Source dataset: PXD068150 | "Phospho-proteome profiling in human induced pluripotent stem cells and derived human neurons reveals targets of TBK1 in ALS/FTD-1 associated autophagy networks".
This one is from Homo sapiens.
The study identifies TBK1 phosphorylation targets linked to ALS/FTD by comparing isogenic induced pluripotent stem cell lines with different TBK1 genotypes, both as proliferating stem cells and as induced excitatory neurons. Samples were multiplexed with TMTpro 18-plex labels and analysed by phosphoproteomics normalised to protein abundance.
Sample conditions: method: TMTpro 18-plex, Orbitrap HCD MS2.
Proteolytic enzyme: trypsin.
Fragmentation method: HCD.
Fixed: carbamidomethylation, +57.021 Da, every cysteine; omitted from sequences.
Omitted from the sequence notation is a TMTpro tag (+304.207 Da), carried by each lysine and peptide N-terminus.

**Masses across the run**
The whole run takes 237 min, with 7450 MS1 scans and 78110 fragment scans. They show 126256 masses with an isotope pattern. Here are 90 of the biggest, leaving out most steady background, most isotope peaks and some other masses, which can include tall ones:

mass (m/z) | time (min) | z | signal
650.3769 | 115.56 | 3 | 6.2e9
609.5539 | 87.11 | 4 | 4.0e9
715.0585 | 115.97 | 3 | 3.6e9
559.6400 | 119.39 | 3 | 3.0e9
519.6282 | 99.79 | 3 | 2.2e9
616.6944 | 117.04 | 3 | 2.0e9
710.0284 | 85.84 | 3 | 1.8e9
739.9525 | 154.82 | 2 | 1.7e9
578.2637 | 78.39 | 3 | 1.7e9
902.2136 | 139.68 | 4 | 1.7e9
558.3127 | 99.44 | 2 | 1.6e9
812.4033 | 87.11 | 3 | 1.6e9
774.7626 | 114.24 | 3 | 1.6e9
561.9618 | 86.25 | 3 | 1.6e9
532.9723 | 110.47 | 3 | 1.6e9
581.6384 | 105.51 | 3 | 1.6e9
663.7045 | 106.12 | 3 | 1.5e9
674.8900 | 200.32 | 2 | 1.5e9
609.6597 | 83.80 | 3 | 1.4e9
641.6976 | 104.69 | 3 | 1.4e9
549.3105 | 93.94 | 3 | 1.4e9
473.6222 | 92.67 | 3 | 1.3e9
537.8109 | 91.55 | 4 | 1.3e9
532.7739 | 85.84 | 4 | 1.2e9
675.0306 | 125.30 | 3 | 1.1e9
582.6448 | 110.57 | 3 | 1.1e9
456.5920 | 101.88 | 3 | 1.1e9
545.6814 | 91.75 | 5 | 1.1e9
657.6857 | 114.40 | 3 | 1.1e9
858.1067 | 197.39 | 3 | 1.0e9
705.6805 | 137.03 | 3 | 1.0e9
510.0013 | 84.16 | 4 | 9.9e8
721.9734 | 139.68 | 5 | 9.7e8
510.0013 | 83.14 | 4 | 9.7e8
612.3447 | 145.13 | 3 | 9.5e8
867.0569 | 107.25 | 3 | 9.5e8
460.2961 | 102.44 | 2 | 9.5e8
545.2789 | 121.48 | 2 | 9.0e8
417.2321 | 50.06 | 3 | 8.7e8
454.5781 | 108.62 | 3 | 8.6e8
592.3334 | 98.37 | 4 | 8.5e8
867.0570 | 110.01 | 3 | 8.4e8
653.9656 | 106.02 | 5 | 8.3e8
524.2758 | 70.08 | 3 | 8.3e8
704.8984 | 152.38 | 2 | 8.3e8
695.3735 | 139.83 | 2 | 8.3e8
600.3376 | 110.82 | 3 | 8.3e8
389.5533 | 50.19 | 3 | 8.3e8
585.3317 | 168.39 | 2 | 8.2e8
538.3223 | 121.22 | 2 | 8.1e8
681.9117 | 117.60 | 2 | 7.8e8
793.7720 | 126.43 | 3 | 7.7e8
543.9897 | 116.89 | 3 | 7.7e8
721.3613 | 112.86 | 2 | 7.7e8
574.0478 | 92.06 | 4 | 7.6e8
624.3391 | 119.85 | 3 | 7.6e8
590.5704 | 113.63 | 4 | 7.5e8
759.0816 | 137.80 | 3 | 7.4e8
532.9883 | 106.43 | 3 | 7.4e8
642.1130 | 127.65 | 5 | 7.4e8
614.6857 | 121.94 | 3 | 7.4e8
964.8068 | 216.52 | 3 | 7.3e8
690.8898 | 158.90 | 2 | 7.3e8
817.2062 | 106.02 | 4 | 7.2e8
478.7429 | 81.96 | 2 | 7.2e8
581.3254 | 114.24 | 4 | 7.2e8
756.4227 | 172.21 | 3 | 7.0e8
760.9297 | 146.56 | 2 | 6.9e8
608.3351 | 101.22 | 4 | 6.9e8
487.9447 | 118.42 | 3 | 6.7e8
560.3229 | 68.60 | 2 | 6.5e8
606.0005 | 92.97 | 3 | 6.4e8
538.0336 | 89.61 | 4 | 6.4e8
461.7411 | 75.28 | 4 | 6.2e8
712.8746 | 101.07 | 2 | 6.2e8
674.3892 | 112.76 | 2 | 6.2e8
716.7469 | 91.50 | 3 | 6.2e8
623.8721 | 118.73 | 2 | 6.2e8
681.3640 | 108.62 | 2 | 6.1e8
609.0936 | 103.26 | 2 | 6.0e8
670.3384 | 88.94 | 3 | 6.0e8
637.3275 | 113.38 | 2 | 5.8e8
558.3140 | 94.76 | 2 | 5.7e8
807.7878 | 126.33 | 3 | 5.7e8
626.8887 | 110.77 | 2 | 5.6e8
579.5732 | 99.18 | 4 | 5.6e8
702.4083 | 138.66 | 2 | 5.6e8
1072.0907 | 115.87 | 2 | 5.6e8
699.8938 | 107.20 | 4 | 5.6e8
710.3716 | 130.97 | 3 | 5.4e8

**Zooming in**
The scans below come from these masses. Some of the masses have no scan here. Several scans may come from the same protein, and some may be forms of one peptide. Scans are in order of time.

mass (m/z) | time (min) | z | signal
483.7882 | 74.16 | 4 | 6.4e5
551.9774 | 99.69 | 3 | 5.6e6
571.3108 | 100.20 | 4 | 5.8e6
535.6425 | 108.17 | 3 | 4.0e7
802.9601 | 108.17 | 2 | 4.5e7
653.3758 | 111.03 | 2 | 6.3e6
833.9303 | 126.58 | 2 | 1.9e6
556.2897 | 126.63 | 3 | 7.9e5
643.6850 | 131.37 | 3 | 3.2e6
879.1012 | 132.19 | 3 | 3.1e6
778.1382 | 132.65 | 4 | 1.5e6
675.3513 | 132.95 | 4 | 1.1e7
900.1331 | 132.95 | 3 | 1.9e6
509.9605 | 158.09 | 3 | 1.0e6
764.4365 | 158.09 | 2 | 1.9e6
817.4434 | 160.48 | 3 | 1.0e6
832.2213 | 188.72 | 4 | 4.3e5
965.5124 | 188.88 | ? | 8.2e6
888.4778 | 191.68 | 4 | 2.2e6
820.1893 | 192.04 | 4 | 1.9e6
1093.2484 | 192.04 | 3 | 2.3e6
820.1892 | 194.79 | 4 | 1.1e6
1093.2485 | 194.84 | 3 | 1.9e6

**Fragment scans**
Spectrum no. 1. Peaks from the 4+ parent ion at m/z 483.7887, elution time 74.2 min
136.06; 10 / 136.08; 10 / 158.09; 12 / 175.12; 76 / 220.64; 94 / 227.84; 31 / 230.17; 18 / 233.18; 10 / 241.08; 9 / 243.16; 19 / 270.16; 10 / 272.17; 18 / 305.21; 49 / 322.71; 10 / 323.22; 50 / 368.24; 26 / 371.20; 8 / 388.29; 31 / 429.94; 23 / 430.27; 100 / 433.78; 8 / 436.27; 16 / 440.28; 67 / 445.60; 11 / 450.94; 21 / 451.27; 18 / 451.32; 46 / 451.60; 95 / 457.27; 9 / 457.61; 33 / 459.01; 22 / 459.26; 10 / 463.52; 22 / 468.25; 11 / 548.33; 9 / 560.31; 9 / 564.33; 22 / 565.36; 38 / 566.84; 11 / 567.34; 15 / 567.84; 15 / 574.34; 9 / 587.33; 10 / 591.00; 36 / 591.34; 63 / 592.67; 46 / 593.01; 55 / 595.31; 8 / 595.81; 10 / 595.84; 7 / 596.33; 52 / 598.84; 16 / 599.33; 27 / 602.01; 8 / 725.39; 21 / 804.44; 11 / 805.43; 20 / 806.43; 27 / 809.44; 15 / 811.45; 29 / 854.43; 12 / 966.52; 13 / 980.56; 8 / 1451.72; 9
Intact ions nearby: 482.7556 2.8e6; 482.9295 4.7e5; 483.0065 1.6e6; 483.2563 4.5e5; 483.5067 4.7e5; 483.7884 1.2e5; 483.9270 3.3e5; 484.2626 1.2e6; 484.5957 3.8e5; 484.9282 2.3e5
Peak assignments:
y1 +R	175.12
y3^2 +QK	368.24
b2^2 +KE	433.78
b5^2 +SED	599.33
y1-17	158.09
cleaved tag	305.21
Assignment: KESEDQKR
P(correct): 90%
Other candidates: none in contention

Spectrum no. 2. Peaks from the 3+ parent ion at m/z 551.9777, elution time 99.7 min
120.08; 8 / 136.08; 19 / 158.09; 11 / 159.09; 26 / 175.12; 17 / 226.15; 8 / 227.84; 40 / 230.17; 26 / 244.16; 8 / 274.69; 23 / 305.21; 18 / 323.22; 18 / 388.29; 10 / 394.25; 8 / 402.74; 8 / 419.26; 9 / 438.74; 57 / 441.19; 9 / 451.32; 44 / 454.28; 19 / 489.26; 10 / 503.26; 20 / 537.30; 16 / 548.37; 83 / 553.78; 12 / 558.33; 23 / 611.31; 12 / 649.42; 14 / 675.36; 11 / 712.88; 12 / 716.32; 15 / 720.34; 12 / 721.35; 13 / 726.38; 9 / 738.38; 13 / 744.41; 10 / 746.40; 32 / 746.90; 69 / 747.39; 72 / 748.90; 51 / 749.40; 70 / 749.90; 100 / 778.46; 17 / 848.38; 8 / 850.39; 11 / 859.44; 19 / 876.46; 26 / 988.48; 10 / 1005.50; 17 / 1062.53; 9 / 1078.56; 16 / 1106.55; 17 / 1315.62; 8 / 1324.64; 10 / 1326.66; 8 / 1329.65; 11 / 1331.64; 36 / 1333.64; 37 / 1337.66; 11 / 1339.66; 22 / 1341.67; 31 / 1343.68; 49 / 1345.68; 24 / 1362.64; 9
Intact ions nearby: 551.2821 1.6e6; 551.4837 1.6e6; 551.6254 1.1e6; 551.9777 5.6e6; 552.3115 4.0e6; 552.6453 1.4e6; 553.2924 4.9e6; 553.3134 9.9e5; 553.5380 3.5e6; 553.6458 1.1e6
Peak assignments:
y1 +K	451.32
y2 +P	548.37
y2^2	274.69
y3 +T	649.42
y4 +E	778.46
b1 +N	419.26
b4 +RWD	876.46
b4^2	438.74
b5 +E	1005.50
b5^2	503.26
b6 +T	1106.55
b6^2	553.78
y6-17	1062.53
b2-17	558.33
b3-17	744.41
b4-17	859.44
b5-17	988.48
a6	1078.56
imm. W	159.09
cleaved tag	305.21
Assignment: NRWDETPK
P(correct): 99%
Other candidates: none in contention

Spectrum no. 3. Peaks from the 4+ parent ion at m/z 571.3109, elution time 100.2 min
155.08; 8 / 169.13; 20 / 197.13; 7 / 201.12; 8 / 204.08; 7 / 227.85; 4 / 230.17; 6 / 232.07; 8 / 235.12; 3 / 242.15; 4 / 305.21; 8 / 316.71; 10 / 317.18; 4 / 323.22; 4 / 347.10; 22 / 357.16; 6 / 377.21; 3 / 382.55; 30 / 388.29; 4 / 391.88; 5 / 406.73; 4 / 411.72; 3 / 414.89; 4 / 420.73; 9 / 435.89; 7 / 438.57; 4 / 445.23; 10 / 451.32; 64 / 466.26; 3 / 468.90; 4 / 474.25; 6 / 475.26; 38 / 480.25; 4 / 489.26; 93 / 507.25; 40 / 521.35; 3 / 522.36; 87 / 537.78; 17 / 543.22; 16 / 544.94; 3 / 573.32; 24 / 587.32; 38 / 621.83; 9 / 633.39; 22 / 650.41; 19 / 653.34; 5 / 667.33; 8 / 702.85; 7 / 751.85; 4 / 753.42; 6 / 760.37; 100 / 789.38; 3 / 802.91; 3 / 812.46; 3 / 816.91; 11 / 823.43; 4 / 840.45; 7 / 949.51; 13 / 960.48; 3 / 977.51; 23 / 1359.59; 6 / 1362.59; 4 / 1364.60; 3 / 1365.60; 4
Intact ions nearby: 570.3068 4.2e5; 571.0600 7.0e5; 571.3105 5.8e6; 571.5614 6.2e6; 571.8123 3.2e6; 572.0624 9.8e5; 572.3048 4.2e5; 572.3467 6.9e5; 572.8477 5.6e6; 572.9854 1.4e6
Peak assignments:
y1 +K	451.32
y2 +A	522.36
y3 +Q	650.41
b3 +RYE	753.42
b3^2	377.21
b4 +S	840.45
b4^2	420.73
b5 +H	977.51
b5^2	489.26
b6^2 +P	537.78
b7^2 +V	587.32
b7^3	391.88
b8^2 +C	667.33
b8^3	445.23
b9^2 +A	702.85
b9^3	468.90
b10^2 +D	760.37
b10^3	507.25
b11^2 +L	816.91
b11^3	544.94
y3-17	633.39
b4-17	823.43
b4-18^2	411.72
b5-17	960.48
b5-18^2	480.25
b10-17^2	751.85
a4	812.46
a5	949.51
internal PV-28	169.13
internal PV	197.13
internal CA-28	204.08
internal CA	232.07
internal HP	235.12
internal LQ	242.15
internal CAD	347.10
internal PVC	357.16
internal PVCAD	543.22
cleaved tag	305.21
Assignment: RYESHPVCADLQAK
P(correct): 99%
Other candidates: none in contention

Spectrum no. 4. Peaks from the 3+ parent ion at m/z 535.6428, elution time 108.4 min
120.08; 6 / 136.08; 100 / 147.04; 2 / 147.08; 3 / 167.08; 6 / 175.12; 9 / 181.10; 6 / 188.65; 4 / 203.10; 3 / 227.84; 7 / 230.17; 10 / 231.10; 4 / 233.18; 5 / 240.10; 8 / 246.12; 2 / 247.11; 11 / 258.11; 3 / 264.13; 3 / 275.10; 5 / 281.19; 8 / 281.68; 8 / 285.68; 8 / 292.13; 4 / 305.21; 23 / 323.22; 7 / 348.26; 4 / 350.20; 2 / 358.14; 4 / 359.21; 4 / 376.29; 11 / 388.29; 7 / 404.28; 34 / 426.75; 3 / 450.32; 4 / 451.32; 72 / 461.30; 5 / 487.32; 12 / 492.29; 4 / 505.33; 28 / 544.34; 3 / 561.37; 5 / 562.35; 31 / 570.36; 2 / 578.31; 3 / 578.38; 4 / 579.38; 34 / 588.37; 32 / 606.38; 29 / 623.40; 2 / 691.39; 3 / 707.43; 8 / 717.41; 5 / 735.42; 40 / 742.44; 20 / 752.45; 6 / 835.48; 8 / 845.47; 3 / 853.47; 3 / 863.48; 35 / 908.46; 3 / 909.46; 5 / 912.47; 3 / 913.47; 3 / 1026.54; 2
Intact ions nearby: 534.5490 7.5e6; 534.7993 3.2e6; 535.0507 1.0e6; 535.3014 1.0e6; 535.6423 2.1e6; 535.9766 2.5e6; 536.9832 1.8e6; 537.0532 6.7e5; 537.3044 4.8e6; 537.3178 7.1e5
Peak assignments:
y1 +K	451.32
y2 +Q	579.38
y3 +Y	742.44
b1 +V	404.28
b2 +T	505.33
b3 +T	606.38
b4 +E	735.42
b5 +Q	863.48
b6 +Y	1026.54
y2-18	561.37
y2-17	562.35
y2-17^2	281.68
y4-17	853.47
b2-18	487.32
b3-18	588.37
b4-18	717.41
b5-18	845.47
a1	376.29
a3	578.38
a4	707.43
a5	835.48
internal TT	203.10
internal TE	231.10
internal EQ-18	240.10
internal EQ	258.11
internal QY-28	264.13
internal QY	292.13
imm. Y	136.08
cleaved tag	305.21
Assignment: VTTEQYQK
P(correct): 99%
Other candidates: none in contention

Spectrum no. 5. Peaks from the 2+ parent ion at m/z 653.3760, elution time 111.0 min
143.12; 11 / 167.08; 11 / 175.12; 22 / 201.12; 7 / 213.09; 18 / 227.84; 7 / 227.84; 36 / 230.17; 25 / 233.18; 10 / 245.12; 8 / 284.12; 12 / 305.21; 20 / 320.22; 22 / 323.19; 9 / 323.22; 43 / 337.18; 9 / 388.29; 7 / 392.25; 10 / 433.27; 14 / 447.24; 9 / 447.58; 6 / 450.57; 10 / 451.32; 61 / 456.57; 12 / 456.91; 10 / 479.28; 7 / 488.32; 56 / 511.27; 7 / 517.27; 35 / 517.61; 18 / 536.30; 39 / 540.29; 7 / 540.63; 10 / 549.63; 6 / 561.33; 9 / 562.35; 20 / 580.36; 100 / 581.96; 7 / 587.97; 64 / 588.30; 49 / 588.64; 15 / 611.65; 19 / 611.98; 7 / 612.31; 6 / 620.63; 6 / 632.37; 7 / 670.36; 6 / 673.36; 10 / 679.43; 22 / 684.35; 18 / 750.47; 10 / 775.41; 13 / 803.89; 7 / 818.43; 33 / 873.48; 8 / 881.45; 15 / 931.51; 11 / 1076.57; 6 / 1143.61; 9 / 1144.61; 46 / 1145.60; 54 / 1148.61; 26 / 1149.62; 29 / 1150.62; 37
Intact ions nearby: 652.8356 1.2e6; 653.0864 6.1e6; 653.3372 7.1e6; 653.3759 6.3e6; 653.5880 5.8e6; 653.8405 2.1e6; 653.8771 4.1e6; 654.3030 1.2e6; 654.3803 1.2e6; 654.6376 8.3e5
Peak assignments:
y1 +R	175.12
y4 +LIS	488.32
y8	873.48
b1 +Q	433.27
b2 +Q	561.33
b3 +A	632.37
b5 +AD	818.43
b6 +L	931.51
y2-17	245.12
cleaved tag	305.21
Assignment: QQAADLISR
P(correct): 90%
Other candidates: none in contention

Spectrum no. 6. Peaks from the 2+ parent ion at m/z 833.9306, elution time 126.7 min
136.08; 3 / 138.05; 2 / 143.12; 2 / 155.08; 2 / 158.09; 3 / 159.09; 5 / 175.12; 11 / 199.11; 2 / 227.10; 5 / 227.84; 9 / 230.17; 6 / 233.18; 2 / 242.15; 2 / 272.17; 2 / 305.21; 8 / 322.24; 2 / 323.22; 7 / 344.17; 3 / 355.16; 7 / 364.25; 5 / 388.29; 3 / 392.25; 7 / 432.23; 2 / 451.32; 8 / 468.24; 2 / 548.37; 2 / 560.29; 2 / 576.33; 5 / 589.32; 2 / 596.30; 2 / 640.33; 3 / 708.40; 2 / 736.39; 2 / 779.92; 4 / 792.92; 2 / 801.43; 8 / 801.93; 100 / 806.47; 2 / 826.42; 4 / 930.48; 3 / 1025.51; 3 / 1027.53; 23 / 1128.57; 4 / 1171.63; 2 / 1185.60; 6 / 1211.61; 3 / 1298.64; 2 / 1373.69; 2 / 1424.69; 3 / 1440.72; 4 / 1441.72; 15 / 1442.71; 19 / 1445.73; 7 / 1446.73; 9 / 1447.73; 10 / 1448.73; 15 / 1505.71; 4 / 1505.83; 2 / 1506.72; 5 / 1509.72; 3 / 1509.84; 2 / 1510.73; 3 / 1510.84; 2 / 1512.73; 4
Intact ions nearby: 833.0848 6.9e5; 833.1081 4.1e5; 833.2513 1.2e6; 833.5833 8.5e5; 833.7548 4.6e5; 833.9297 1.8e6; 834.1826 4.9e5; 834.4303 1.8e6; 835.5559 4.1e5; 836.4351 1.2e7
Peak assignments:
y1 +R	175.12
y3 +AW	432.23
y4 +Q	560.29
y6 +QL	801.43
y7 +E	930.48
y8 +P	1027.53
y9 +T	1128.57
b1 +S	392.25
b3 +M(ox)T	640.33
y1-17	158.09
y2-17	344.17
y10-64	1211.61
b3-64	576.33
b8-64	1171.63
a1	364.25
precursor-64^2	801.93
imm. W	159.09
cleaved tag	305.21
Assignment: SM(ox)TPEQLQAWR
P(correct): 99%
Other candidates: none in contention

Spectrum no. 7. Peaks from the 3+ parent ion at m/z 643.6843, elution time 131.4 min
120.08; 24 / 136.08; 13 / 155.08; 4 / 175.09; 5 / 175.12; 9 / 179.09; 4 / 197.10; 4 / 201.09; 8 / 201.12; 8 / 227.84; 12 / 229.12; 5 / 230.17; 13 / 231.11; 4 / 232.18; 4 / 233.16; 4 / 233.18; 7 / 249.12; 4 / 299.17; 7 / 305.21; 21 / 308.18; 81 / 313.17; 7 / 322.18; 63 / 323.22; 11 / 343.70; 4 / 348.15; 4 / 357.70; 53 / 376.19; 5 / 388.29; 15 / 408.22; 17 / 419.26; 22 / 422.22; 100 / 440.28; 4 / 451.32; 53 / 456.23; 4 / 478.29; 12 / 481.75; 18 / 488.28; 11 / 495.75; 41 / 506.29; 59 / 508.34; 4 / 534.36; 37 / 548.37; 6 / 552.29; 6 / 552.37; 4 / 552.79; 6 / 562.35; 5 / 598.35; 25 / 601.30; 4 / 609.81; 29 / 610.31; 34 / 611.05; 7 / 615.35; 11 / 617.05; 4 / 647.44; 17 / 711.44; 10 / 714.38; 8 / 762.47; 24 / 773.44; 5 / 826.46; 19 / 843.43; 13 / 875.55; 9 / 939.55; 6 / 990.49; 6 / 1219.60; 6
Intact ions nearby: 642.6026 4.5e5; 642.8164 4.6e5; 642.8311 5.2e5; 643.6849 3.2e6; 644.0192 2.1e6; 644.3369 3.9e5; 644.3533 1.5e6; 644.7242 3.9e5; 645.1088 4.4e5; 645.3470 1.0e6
Peak assignments:
y1 +K	451.32
y2 +M(ox)	598.35
y3 +I	711.44
y4 +D	826.46
y5 +L	939.55
b1 +N	419.26
b2 +S	506.29
b3^2 +H	322.18
b4 +A	714.38
b4^2	357.70
b5 +E	843.43
b5^2	422.22
b6 +F	990.49
b6^2	495.75
b7^2 +L	552.29
b8^2 +D	609.81
y2-64	534.36
y3-64	647.44
y4-64	762.47
y5-64	875.55
b2-18	488.28
b3-18^2	313.17
a2	478.29
a3	615.35
internal AE	201.09
internal LD-28	201.12
internal LD	229.12
internal AEF	348.15
internal FLD	376.19
imm. F	120.08
cleaved tag	305.21
b7^2 isotope	552.79
b8^2 isotope	610.31
Assignment: NSHAEFLDIM(ox)K
P(correct): 99%
Other candidates: none in contention

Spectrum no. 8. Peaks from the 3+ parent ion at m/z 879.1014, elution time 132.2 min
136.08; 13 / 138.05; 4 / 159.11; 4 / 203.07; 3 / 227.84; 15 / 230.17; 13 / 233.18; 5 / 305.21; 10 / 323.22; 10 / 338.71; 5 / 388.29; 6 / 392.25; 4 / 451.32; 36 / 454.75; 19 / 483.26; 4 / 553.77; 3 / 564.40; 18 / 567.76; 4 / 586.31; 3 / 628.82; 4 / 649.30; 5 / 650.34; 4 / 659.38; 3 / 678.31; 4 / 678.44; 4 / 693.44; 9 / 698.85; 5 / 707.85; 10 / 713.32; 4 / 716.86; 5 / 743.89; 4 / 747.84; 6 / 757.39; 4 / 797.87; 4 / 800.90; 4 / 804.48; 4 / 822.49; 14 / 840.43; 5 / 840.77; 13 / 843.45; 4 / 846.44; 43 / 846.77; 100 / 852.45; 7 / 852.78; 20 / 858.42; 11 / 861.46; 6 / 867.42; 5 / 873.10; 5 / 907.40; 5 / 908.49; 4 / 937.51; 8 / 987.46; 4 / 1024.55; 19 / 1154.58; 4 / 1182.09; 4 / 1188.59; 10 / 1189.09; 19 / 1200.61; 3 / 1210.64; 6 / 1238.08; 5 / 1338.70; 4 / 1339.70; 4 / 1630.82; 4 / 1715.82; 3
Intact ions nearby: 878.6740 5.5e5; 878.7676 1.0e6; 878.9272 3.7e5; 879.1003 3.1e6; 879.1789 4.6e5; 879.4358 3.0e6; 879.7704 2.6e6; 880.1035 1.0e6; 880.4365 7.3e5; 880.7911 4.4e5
Peak assignments:
y1 +K	451.32
y2 +L	564.40
y3 +E	693.44
y4 +E	822.49
y5 +D	937.51
y6 +S	1024.55
y8 +SV	1210.64
y10 +GA	1338.70
b1 +S	392.25
b3^2 +QR	338.71
b7^2	567.76
b8^2 +Y	649.30
b10^2 +GA	713.32
b14^2	907.40
y4-18	804.48
b3-17	659.38
b5-98	908.49
b5-98^2	454.75
b6-98^2	483.26
b9-98^2	628.82
b11-98^2	707.85
b11-18^2	747.84
b12-98^2	757.39
b13-98^2	800.90
b14-98	1715.82
b14-98^2	858.42
b16-98^2	987.46
precursor-98^3	846.44
precursor-18^3	873.10
internal SD	203.07
imm. Y	136.08
cleaved tag	305.21
precursor-98^3 isotope	846.77
y10 isotope	1339.70
Assignment: SQRYS(ph)GAYGASVSDEELK
P(correct): 99%
Other candidates: none in contention

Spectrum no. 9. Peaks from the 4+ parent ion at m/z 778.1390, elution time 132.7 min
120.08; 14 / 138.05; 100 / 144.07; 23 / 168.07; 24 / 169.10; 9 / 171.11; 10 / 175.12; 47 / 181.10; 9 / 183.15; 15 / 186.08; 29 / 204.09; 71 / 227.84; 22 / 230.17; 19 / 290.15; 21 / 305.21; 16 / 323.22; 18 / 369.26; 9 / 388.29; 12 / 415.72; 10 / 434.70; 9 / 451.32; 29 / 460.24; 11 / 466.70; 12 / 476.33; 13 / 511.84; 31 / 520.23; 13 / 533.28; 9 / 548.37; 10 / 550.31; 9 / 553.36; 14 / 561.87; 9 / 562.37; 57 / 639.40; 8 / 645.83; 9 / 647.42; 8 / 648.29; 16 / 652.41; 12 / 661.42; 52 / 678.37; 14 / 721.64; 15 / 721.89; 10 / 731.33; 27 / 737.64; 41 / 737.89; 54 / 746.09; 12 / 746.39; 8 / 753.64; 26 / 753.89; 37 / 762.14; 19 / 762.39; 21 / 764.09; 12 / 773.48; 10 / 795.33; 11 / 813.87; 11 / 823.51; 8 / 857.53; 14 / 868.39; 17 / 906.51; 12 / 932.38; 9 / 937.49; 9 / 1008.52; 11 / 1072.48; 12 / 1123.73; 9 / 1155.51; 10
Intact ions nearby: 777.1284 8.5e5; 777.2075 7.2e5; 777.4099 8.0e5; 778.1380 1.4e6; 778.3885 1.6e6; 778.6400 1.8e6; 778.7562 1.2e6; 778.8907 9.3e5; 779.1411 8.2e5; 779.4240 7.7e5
Peak assignments:
y1 +R	175.12
y2 +D	290.15
y4 +TE	520.23
y5 +Q	648.29
y6 +M(ox)	795.33
y7 +H	932.38
y7^2	466.70
b1^2 +K	369.26
b3^2 +LT	476.33
b4^2 +A	511.84
b5 +T	1123.73
b5^2	562.37
b7^2 +PT	661.42
b11^2	823.51
y6-64	731.33
y7-64	868.39
y7-64^2	434.70
y9-64	1072.48
b5-18^2	553.36
b7-18^2	652.41
precursor-98^4	753.64
precursor-64^4	762.14
imm. F	120.08
cleaved tag	305.21
precursor-98^4 isotope	753.89
precursor-64^4 isotope	762.39
Assignment: KLTATPTPLGGM(ox)T(ph)GFHM(ox)QTEDR
P(correct): 65%
Other candidates: KLTATPT(ph)PLGGM(ox)TGFHM(ox)QTEDR (confidence 30%)
Too few site-determining ions to place the modification firmly.

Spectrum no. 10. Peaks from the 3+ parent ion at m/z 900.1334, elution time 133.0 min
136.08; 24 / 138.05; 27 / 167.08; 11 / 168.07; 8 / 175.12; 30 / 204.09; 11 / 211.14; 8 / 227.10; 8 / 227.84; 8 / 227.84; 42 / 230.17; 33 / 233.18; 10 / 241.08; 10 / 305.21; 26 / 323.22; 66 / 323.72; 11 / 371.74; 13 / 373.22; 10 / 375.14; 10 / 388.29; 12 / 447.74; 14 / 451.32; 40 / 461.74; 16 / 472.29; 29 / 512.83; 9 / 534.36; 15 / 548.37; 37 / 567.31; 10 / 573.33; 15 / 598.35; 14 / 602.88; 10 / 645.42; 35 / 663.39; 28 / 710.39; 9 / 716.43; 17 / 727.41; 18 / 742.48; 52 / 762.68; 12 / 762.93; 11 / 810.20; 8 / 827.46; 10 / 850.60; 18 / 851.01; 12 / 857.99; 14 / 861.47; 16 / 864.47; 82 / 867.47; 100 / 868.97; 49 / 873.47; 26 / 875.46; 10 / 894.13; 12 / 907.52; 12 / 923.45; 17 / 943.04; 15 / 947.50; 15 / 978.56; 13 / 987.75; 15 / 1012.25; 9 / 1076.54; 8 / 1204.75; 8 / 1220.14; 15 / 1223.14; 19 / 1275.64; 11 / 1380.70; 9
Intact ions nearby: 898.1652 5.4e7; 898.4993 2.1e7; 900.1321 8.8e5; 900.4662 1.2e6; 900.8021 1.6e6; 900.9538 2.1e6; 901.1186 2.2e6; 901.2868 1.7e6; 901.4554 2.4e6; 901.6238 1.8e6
Peak assignments:
y1 +R	175.12
y4 +PSL	472.29
y5 +T	573.33
y6 +H	710.39
y8 +PG	864.47
b2 +KL	850.60
b4^2 +SS	512.83
b6^2 +WD	663.39
b7^2 +Q	727.41
b8^2 +A	762.93
b9^2 +E	827.46
y9-98	947.50
y10-98	1076.54
y12-98	1275.64
b10-98^2	868.97
precursor-98^3	867.47
precursor-18^3	894.13
cleaved tag	305.21
Assignment: KLSSWDQAET(ph)PGHTPSLR
P(correct): 99%
Other candidates: none in contention

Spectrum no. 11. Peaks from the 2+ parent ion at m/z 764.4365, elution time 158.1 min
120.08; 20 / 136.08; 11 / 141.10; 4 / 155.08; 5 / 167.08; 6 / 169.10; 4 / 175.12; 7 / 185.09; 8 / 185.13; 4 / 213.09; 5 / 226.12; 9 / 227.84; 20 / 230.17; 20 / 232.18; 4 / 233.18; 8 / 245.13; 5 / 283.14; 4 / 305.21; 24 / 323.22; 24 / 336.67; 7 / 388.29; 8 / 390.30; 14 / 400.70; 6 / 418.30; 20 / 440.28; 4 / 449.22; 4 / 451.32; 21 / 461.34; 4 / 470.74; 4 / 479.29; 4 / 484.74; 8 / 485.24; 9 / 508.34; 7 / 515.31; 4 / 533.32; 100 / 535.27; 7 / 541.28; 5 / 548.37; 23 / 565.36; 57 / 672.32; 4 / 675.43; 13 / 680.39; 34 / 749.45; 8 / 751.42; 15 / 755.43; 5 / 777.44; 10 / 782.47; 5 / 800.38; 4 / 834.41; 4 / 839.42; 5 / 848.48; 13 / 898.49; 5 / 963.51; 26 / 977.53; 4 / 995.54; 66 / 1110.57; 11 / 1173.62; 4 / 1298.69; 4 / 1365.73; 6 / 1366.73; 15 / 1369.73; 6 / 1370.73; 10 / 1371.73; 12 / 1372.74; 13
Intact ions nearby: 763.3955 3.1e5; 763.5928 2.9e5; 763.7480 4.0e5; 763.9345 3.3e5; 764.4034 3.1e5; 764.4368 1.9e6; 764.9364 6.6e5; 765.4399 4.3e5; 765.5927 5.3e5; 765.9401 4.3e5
Peak assignments:
y1 +K	451.32
y2 +G	508.34
y3 +G	565.36
y4 +D	680.39
y5 +A	751.42
y6 +F	898.49
y7 +P	995.54
y8 +D	1110.57
b1 +L	418.30
b2 +D	533.32
b4 +PF	777.44
b5 +A	848.48
b6 +D	963.51
y7-18	977.53
a1	390.30
a4	749.45
precursor-18^2	755.43
internal DP-28	185.09
internal DP	213.09
internal PF	245.13
imm. F	120.08
cleaved tag	305.21
Assignment: LDPFADGGK
P(correct): 99%
Other candidates: none in contention

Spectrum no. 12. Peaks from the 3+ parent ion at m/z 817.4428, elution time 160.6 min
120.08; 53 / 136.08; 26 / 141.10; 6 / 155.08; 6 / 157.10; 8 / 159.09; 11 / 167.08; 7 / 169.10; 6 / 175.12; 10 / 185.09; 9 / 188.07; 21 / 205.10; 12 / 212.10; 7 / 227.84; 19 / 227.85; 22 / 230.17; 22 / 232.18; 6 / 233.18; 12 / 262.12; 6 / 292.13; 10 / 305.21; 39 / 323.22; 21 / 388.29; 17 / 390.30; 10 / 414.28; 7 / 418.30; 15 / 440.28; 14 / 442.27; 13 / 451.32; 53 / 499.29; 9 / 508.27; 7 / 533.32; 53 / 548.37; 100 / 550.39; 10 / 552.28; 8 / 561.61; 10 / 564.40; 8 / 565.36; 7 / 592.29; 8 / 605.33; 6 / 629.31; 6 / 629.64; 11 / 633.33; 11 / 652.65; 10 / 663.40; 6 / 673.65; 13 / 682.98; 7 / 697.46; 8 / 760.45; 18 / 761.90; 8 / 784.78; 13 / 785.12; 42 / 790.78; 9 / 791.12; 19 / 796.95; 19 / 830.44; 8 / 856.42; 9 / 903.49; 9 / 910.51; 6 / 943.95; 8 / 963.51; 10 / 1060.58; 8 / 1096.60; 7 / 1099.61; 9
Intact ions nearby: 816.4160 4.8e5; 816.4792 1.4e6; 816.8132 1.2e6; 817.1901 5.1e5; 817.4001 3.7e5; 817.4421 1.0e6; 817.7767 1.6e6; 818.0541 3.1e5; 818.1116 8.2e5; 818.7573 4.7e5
Against scan 11, this peptide measures about 922.45 Da heavier. The peaks in common include scan 11's b1, b2, b6 and y1.
Peak assignments:
y1 +K	451.32
y2 +P	548.37
y3 +D	663.40
y4 +P	760.45
b1 +L	418.30
b2 +D	533.32
b6	963.51
y12-98^2	910.51
b10-98^2	796.95
a1	390.30
precursor-98^3	784.78
imm. F	120.08
cleaved tag	305.21
Assignment: LDPFADGGKT(ph)PDPK
P(correct): 90%
Other candidates: none in contention

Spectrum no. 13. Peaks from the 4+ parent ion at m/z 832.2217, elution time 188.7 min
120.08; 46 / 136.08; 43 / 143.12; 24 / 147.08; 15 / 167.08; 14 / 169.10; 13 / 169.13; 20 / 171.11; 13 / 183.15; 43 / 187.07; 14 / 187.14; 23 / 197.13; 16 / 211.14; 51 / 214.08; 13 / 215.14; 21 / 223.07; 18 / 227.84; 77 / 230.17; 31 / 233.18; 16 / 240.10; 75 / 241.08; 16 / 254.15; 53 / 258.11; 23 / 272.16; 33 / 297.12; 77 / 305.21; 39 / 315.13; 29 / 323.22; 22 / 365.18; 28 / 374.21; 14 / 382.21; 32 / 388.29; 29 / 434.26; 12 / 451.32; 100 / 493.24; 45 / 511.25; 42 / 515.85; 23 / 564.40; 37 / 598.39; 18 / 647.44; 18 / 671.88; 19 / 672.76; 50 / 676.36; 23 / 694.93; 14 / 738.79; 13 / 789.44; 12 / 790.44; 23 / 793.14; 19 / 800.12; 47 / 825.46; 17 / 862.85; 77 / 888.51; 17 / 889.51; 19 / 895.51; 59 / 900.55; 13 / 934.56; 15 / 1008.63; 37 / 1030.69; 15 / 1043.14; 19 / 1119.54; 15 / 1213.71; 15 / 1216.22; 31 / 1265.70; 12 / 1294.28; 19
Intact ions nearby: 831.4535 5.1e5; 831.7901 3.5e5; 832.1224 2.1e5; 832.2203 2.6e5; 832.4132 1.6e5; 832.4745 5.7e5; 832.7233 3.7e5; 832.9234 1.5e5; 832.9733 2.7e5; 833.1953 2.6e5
Peak assignments: nothing assigned
Assignment: unidentified

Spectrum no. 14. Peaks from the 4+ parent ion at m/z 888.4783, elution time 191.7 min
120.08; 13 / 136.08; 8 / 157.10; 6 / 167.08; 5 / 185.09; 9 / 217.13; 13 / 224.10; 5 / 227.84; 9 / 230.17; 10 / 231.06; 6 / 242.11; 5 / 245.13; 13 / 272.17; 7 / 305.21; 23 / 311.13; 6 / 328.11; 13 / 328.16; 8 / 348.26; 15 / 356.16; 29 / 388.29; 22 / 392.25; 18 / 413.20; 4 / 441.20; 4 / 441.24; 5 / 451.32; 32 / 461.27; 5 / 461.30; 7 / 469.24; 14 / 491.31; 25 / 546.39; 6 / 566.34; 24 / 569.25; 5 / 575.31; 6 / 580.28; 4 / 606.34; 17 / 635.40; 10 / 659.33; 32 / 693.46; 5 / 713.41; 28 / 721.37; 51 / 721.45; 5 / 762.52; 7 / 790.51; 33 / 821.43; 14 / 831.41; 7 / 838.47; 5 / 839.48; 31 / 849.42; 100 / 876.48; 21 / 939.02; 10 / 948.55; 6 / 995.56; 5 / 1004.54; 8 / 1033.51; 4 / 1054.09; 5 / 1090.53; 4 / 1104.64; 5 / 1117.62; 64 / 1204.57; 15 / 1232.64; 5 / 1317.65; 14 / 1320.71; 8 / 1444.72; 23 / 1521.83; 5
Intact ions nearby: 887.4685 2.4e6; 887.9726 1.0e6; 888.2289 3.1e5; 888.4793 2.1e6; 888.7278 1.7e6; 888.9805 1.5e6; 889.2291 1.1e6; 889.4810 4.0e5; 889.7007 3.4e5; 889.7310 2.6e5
Peak assignments:
y1 +K	451.32
y2 +D	566.34
y3 +F	713.41
y4 +Y	876.48
y5 +Q	1004.54
y6 +I	1117.62
y7 +D	1232.64
y9 +PD	1444.72
y10^2 +K	939.02
y11^2 +L	995.56
b1 +S	392.25
b2 +V	491.31
b3 +N(deam)	606.34
b4 +D	721.37
b5 +Q	849.42
b7 +PS	1033.51
b8 +G	1090.53
b9 +N	1204.57
b10 +L	1317.65
b14^2	1054.09
b5-18	831.41
a5	821.43
internal PS-28	157.10
internal PS-18	167.08
internal PS	185.09
internal PF-28	217.13
internal PSG-18	224.10
internal N(deam)D	231.06
internal PSG	242.11
internal PF	245.13
internal PDD	328.11
internal PSGN	356.16
internal PDDI	441.20
internal PSGNL	469.24
internal LK	546.39
internal PDDIQ	569.25
internal FLK	693.46
internal PFLK	790.51
imm. F	120.08
imm. Y	136.08
cleaved tag	305.21
Assignment: SVN(deam)DQPSGNLPFLKPDDIQYFDK
P(correct): 99%
Other candidates: none in contention

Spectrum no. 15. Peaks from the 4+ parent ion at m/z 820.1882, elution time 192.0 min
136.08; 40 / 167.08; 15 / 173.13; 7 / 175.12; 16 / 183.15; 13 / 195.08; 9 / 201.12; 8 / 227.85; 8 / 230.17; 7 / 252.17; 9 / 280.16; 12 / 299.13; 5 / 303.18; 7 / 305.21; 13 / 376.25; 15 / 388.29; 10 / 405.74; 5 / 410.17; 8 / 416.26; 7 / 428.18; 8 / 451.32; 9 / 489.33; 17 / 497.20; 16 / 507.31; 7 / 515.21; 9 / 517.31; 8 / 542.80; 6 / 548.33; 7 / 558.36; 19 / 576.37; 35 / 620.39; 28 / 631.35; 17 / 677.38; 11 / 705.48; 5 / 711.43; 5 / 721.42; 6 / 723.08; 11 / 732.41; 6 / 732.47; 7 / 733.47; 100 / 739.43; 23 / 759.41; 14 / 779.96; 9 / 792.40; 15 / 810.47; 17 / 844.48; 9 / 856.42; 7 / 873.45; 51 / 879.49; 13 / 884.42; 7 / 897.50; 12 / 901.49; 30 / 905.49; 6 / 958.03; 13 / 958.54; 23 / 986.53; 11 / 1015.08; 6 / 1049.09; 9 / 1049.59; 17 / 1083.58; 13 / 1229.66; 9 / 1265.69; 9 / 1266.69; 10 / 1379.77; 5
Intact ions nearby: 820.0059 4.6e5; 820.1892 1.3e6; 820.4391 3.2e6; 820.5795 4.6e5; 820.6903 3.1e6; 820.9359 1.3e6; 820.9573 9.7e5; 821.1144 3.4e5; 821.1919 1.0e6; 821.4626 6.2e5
Peak assignments:
y1 +R	175.12
y2 +Q	303.18
y3 +L	416.26
y4 +T	517.31
y5 +N	631.35
y6 +Q	759.41
y7 +N	873.45
y8 +I	986.53
y9 +P	1083.58
b1 +A	376.25
b2 +L	489.33
b3 +S	576.37
b4 +Y	739.43
b5 +A	810.47
b6 +S	897.50
b11^2	901.49
b12^2 +L	958.03
y7-17	856.42
y11-98	1265.69
b3-18	558.36
b4-18	721.42
b6-18	879.49
b14-98^2	1049.09
a4	711.43
internal LS-28	173.13
internal LS	201.12
internal DK	548.33
internal DKE	677.38
internal DKED	792.40
imm. Y	136.08
cleaved tag	305.21
b12^2 isotope	958.54
b14-98^2 isotope	1049.59
y11-98 isotope	1266.69
Assignment: ALSYASLDKEDLLS(ph)PINQNTLQR
P(correct): 99%
Other candidates: none in contention

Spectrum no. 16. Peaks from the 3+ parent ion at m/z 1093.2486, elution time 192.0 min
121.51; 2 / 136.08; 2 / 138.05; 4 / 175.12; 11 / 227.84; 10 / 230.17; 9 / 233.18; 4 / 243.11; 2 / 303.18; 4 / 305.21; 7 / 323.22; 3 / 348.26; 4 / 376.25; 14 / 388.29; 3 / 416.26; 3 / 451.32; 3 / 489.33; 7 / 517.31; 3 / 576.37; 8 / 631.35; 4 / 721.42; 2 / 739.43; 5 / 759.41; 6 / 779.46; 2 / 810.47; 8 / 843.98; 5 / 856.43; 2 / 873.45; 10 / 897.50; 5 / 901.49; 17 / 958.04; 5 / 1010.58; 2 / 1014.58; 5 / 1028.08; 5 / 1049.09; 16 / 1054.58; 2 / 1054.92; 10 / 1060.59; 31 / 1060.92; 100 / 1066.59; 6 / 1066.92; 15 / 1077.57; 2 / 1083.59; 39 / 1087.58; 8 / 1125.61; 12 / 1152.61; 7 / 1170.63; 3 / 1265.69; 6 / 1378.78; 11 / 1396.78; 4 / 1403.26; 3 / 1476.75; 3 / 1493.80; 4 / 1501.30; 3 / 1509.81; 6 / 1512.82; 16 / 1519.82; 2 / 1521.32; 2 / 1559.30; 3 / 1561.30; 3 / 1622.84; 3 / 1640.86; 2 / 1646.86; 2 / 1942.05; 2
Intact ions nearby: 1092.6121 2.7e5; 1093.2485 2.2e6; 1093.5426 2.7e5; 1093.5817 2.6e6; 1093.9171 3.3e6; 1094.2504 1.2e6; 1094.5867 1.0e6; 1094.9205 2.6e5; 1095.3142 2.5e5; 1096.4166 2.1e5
Same neutral mass as scan 15, in a different charge state and at about the same time. Shared peaks include that scan's y1, y2, y3, y4, y5, y6, y7 and y9.
Peak assignments:
y1 +R	175.12
y2 +Q	303.18
y3 +L	416.26
y4 +T	517.31
y5 +N	631.35
y6 +Q	759.41
y7 +N	873.45
y9 +PI	1083.59
y12 +LLS(ph)	1476.75
b1 +A	376.25
b2 +L	489.33
b3 +S	576.37
b4 +Y	739.43
b5 +A	810.47
b6 +S	897.50
b7 +L	1010.58
b8 +D	1125.61
b9^2 +K	779.46
b10^2 +E	843.98
b11^2 +D	901.49
b12^2 +L	958.04
b13^2 +L	1014.58
y7-17	856.43
y10-98	1152.61
y11-98	1265.69
y12-98	1378.78
y13-98	1493.80
y14-98	1622.84
y15-98^2	1028.08
b4-18	721.42
b14-98^2	1049.09
a1	348.26
precursor-98^3	1060.59
precursor-17^3	1087.58
internal NQ	243.11
imm. Y	136.08
cleaved tag	305.21
precursor-98^3 isotope	1060.92
Assignment: ALSYASLDKEDLLS(ph)PINQNTLQR
P(correct): 99%
Other candidates: none in contention

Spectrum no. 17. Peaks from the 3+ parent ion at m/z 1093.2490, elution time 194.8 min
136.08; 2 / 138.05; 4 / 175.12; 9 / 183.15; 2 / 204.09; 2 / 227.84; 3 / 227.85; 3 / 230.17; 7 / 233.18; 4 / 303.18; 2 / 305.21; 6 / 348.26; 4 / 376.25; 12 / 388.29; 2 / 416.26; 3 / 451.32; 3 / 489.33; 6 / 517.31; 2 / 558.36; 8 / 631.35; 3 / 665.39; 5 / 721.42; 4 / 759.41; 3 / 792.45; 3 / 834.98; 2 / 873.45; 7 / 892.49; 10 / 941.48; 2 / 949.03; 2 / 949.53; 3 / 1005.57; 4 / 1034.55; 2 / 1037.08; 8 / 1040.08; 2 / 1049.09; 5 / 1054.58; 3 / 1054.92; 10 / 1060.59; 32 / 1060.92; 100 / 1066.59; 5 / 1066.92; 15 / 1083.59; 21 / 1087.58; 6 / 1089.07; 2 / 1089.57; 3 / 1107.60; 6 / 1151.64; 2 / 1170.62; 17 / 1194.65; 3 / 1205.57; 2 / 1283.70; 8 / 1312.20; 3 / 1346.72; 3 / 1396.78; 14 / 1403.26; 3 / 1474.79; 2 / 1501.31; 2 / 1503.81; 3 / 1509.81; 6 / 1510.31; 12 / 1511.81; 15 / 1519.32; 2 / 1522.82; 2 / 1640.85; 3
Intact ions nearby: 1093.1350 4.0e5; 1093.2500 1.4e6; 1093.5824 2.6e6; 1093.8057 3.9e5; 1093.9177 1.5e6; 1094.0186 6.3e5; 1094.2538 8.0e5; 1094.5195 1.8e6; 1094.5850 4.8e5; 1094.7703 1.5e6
The same precursor as scan 16, but 3 min later. A modification may sit on another residue here, which would move the fragments between the two sites. Shared peaks include that scan's y1, y2, y3, y4, y5, y6, y7 and y9.
Peak assignments:
y1 +R	175.12
y2 +Q	303.18
y3 +L	416.26
y4 +T	517.31
y5 +N	631.35
y6 +Q	759.41
y7 +N	873.45
y9 +PI	1083.59
y10 +S	1170.62
y11 +L	1283.70
y12 +L	1396.78
y13 +D	1511.81
y14 +E	1640.85
y15^2 +K	1037.08
y18^2 +SLD	1194.65
b1 +A	376.25
b2 +L	489.33
b8	1205.57
b11^2 +KED	941.48
b3-98	558.36
b4-98	721.42
b5-98	792.45
b8-98	1107.60
b10-98^2	834.98
b11-98^2	892.49
b12-98^2	949.03
b13-98^2	1005.57
b14-98^2	1049.09
b14-18^2	1089.07
b14-17^2	1089.57
a1	348.26
precursor-98^3	1060.59
precursor-17^3	1087.58
imm. Y	136.08
cleaved tag	305.21
b12-98^2 isotope	949.53
precursor-98^3 isotope	1060.92
Assignment: ALS(ph)YASLDKEDLLSPINQNTLQR
P(correct): 99%
Other candidates: none in contention

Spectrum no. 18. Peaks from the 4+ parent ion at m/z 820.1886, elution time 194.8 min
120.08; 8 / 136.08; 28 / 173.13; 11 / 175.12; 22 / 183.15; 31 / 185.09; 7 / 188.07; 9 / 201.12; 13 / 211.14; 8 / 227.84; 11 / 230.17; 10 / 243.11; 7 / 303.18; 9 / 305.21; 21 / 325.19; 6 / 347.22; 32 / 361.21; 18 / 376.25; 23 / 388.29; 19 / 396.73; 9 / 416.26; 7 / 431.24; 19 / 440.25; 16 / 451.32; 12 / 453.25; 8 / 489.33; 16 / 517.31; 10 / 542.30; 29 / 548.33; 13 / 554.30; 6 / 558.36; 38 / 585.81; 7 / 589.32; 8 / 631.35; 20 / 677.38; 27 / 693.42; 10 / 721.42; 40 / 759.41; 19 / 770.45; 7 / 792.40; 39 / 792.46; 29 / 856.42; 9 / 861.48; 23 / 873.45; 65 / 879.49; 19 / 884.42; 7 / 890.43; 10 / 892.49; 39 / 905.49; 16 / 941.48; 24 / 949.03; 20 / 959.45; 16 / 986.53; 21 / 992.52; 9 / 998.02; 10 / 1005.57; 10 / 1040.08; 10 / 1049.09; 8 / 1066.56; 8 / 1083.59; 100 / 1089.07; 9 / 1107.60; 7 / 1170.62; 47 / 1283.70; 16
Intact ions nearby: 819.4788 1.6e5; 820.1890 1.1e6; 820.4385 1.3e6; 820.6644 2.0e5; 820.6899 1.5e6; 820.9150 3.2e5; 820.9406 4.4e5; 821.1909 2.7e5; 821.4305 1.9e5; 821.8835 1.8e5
The same neutral mass as scan 17, at another charge and at about the same time. Recurring here: scan 17's y3, y4, y5, y6, y7, y9, y10 and y11.
Peak assignments:
y1 +R	175.12
y2 +Q	303.18
y3 +L	416.26
y4 +T	517.31
y5 +N	631.35
y6 +Q	759.41
y7 +N	873.45
y8 +I	986.53
y9 +P	1083.59
y9^2	542.30
y10 +S	1170.62
y10^2	585.81
y11 +L	1283.70
b1 +A	376.25
b2 +L	489.33
b5 +S(ph)YA	890.43
b11^2	941.48
b12^2 +L	998.02
y7-17	856.42
y9-17	1066.56
b3-98	558.36
b4-98	721.42
b5-98	792.46
b6-98	879.49
b6-18	959.45
b8-98	1107.60
b9-98^2	770.45
b11-98^2	892.49
b12-98^2	949.03
b13-98^2	1005.57
b14-98^2	1049.09
b14-18^2	1089.07
internal SL-28	173.13
internal PI-28	183.15
internal SP	185.09
internal SL	201.12
internal PI	211.14
internal NQ	243.11
internal PIN	325.19
internal PINQ	453.25
internal DK	548.33
internal DKE	677.38
internal DKED	792.40
imm. Y	136.08
cleaved tag	305.21
Assignment: ALS(ph)YASLDKEDLLSPINQNTLQR
P(correct): 99%
Other candidates: none in contention

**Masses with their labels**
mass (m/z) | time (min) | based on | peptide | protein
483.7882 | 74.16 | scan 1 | KESEDQKR | CHCHD3
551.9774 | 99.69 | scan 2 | NRWDETPK | SF3B1
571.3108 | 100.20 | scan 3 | RYESHPVCADLQAK | CHCHD3
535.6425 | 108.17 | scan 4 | VTTEQYQK | CHCHD3
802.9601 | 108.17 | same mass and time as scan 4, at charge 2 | VTTEQYQK | CHCHD3
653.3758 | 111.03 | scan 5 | QQAADLISR | SF3B1
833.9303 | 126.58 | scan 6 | SM(ox)TPEQLQAWR | SF3B1
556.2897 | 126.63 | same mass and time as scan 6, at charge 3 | SM(ox)TPEQLQAWR | SF3B1
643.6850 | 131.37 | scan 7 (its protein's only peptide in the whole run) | NSHAEFLDIM(ox)K | TATDN1 (rests on one peptide)
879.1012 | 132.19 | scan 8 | SQRYS(ph)GAYGASVSDEELK | CHCHD3
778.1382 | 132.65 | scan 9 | KLTATPTPLGGM(ox)T(ph)GFHM(ox)QTEDR (site uncertain) | SF3B1
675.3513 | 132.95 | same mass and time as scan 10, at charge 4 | KLSSWDQAET(ph)PGHTPSLR | SF3B1
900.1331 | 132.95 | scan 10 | KLSSWDQAET(ph)PGHTPSLR | SF3B1
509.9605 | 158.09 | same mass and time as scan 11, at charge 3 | LDPFADGGK | SF3B1
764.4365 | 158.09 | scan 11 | LDPFADGGK | SF3B1
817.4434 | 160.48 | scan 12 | LDPFADGGKT(ph)PDPK | SF3B1
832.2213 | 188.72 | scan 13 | unknown | -
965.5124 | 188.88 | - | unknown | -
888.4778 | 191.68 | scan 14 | SVN(deam)DQPSGNLPFLKPDDIQYFDK | SF3B1
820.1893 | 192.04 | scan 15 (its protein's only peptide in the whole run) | ALSYASLDKEDLLS(ph)PINQNTLQR | RICTOR (rests on one peptide)
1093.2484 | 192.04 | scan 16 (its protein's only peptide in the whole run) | ALSYASLDKEDLLS(ph)PINQNTLQR | RICTOR (rests on one peptide)
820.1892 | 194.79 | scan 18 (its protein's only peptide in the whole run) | ALS(ph)YASLDKEDLLSPINQNTLQR | RICTOR (rests on one peptide)
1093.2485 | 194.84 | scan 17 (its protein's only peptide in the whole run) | ALS(ph)YASLDKEDLLSPINQNTLQR | RICTOR (rests on one peptide)

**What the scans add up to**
- Scans 1, 3, 4 and 8: 4 peptides of MICOS complex subunit MIC19 (CHCHD3, Q9NX63). These scans cover residues 46-63, 77-84, 158-165 and 176-189 of its 227 residues.
- Scans 2, 5, 6, 9, 10, 11, 12 and 14: 8 peptides of Splicing factor 3B subunit 1 (SF3B1, O75533). These scans cover residues 133-146, 214-231, 291-298, 377-387, 430-451, 455-477 and 949-957 of its 1304 residues.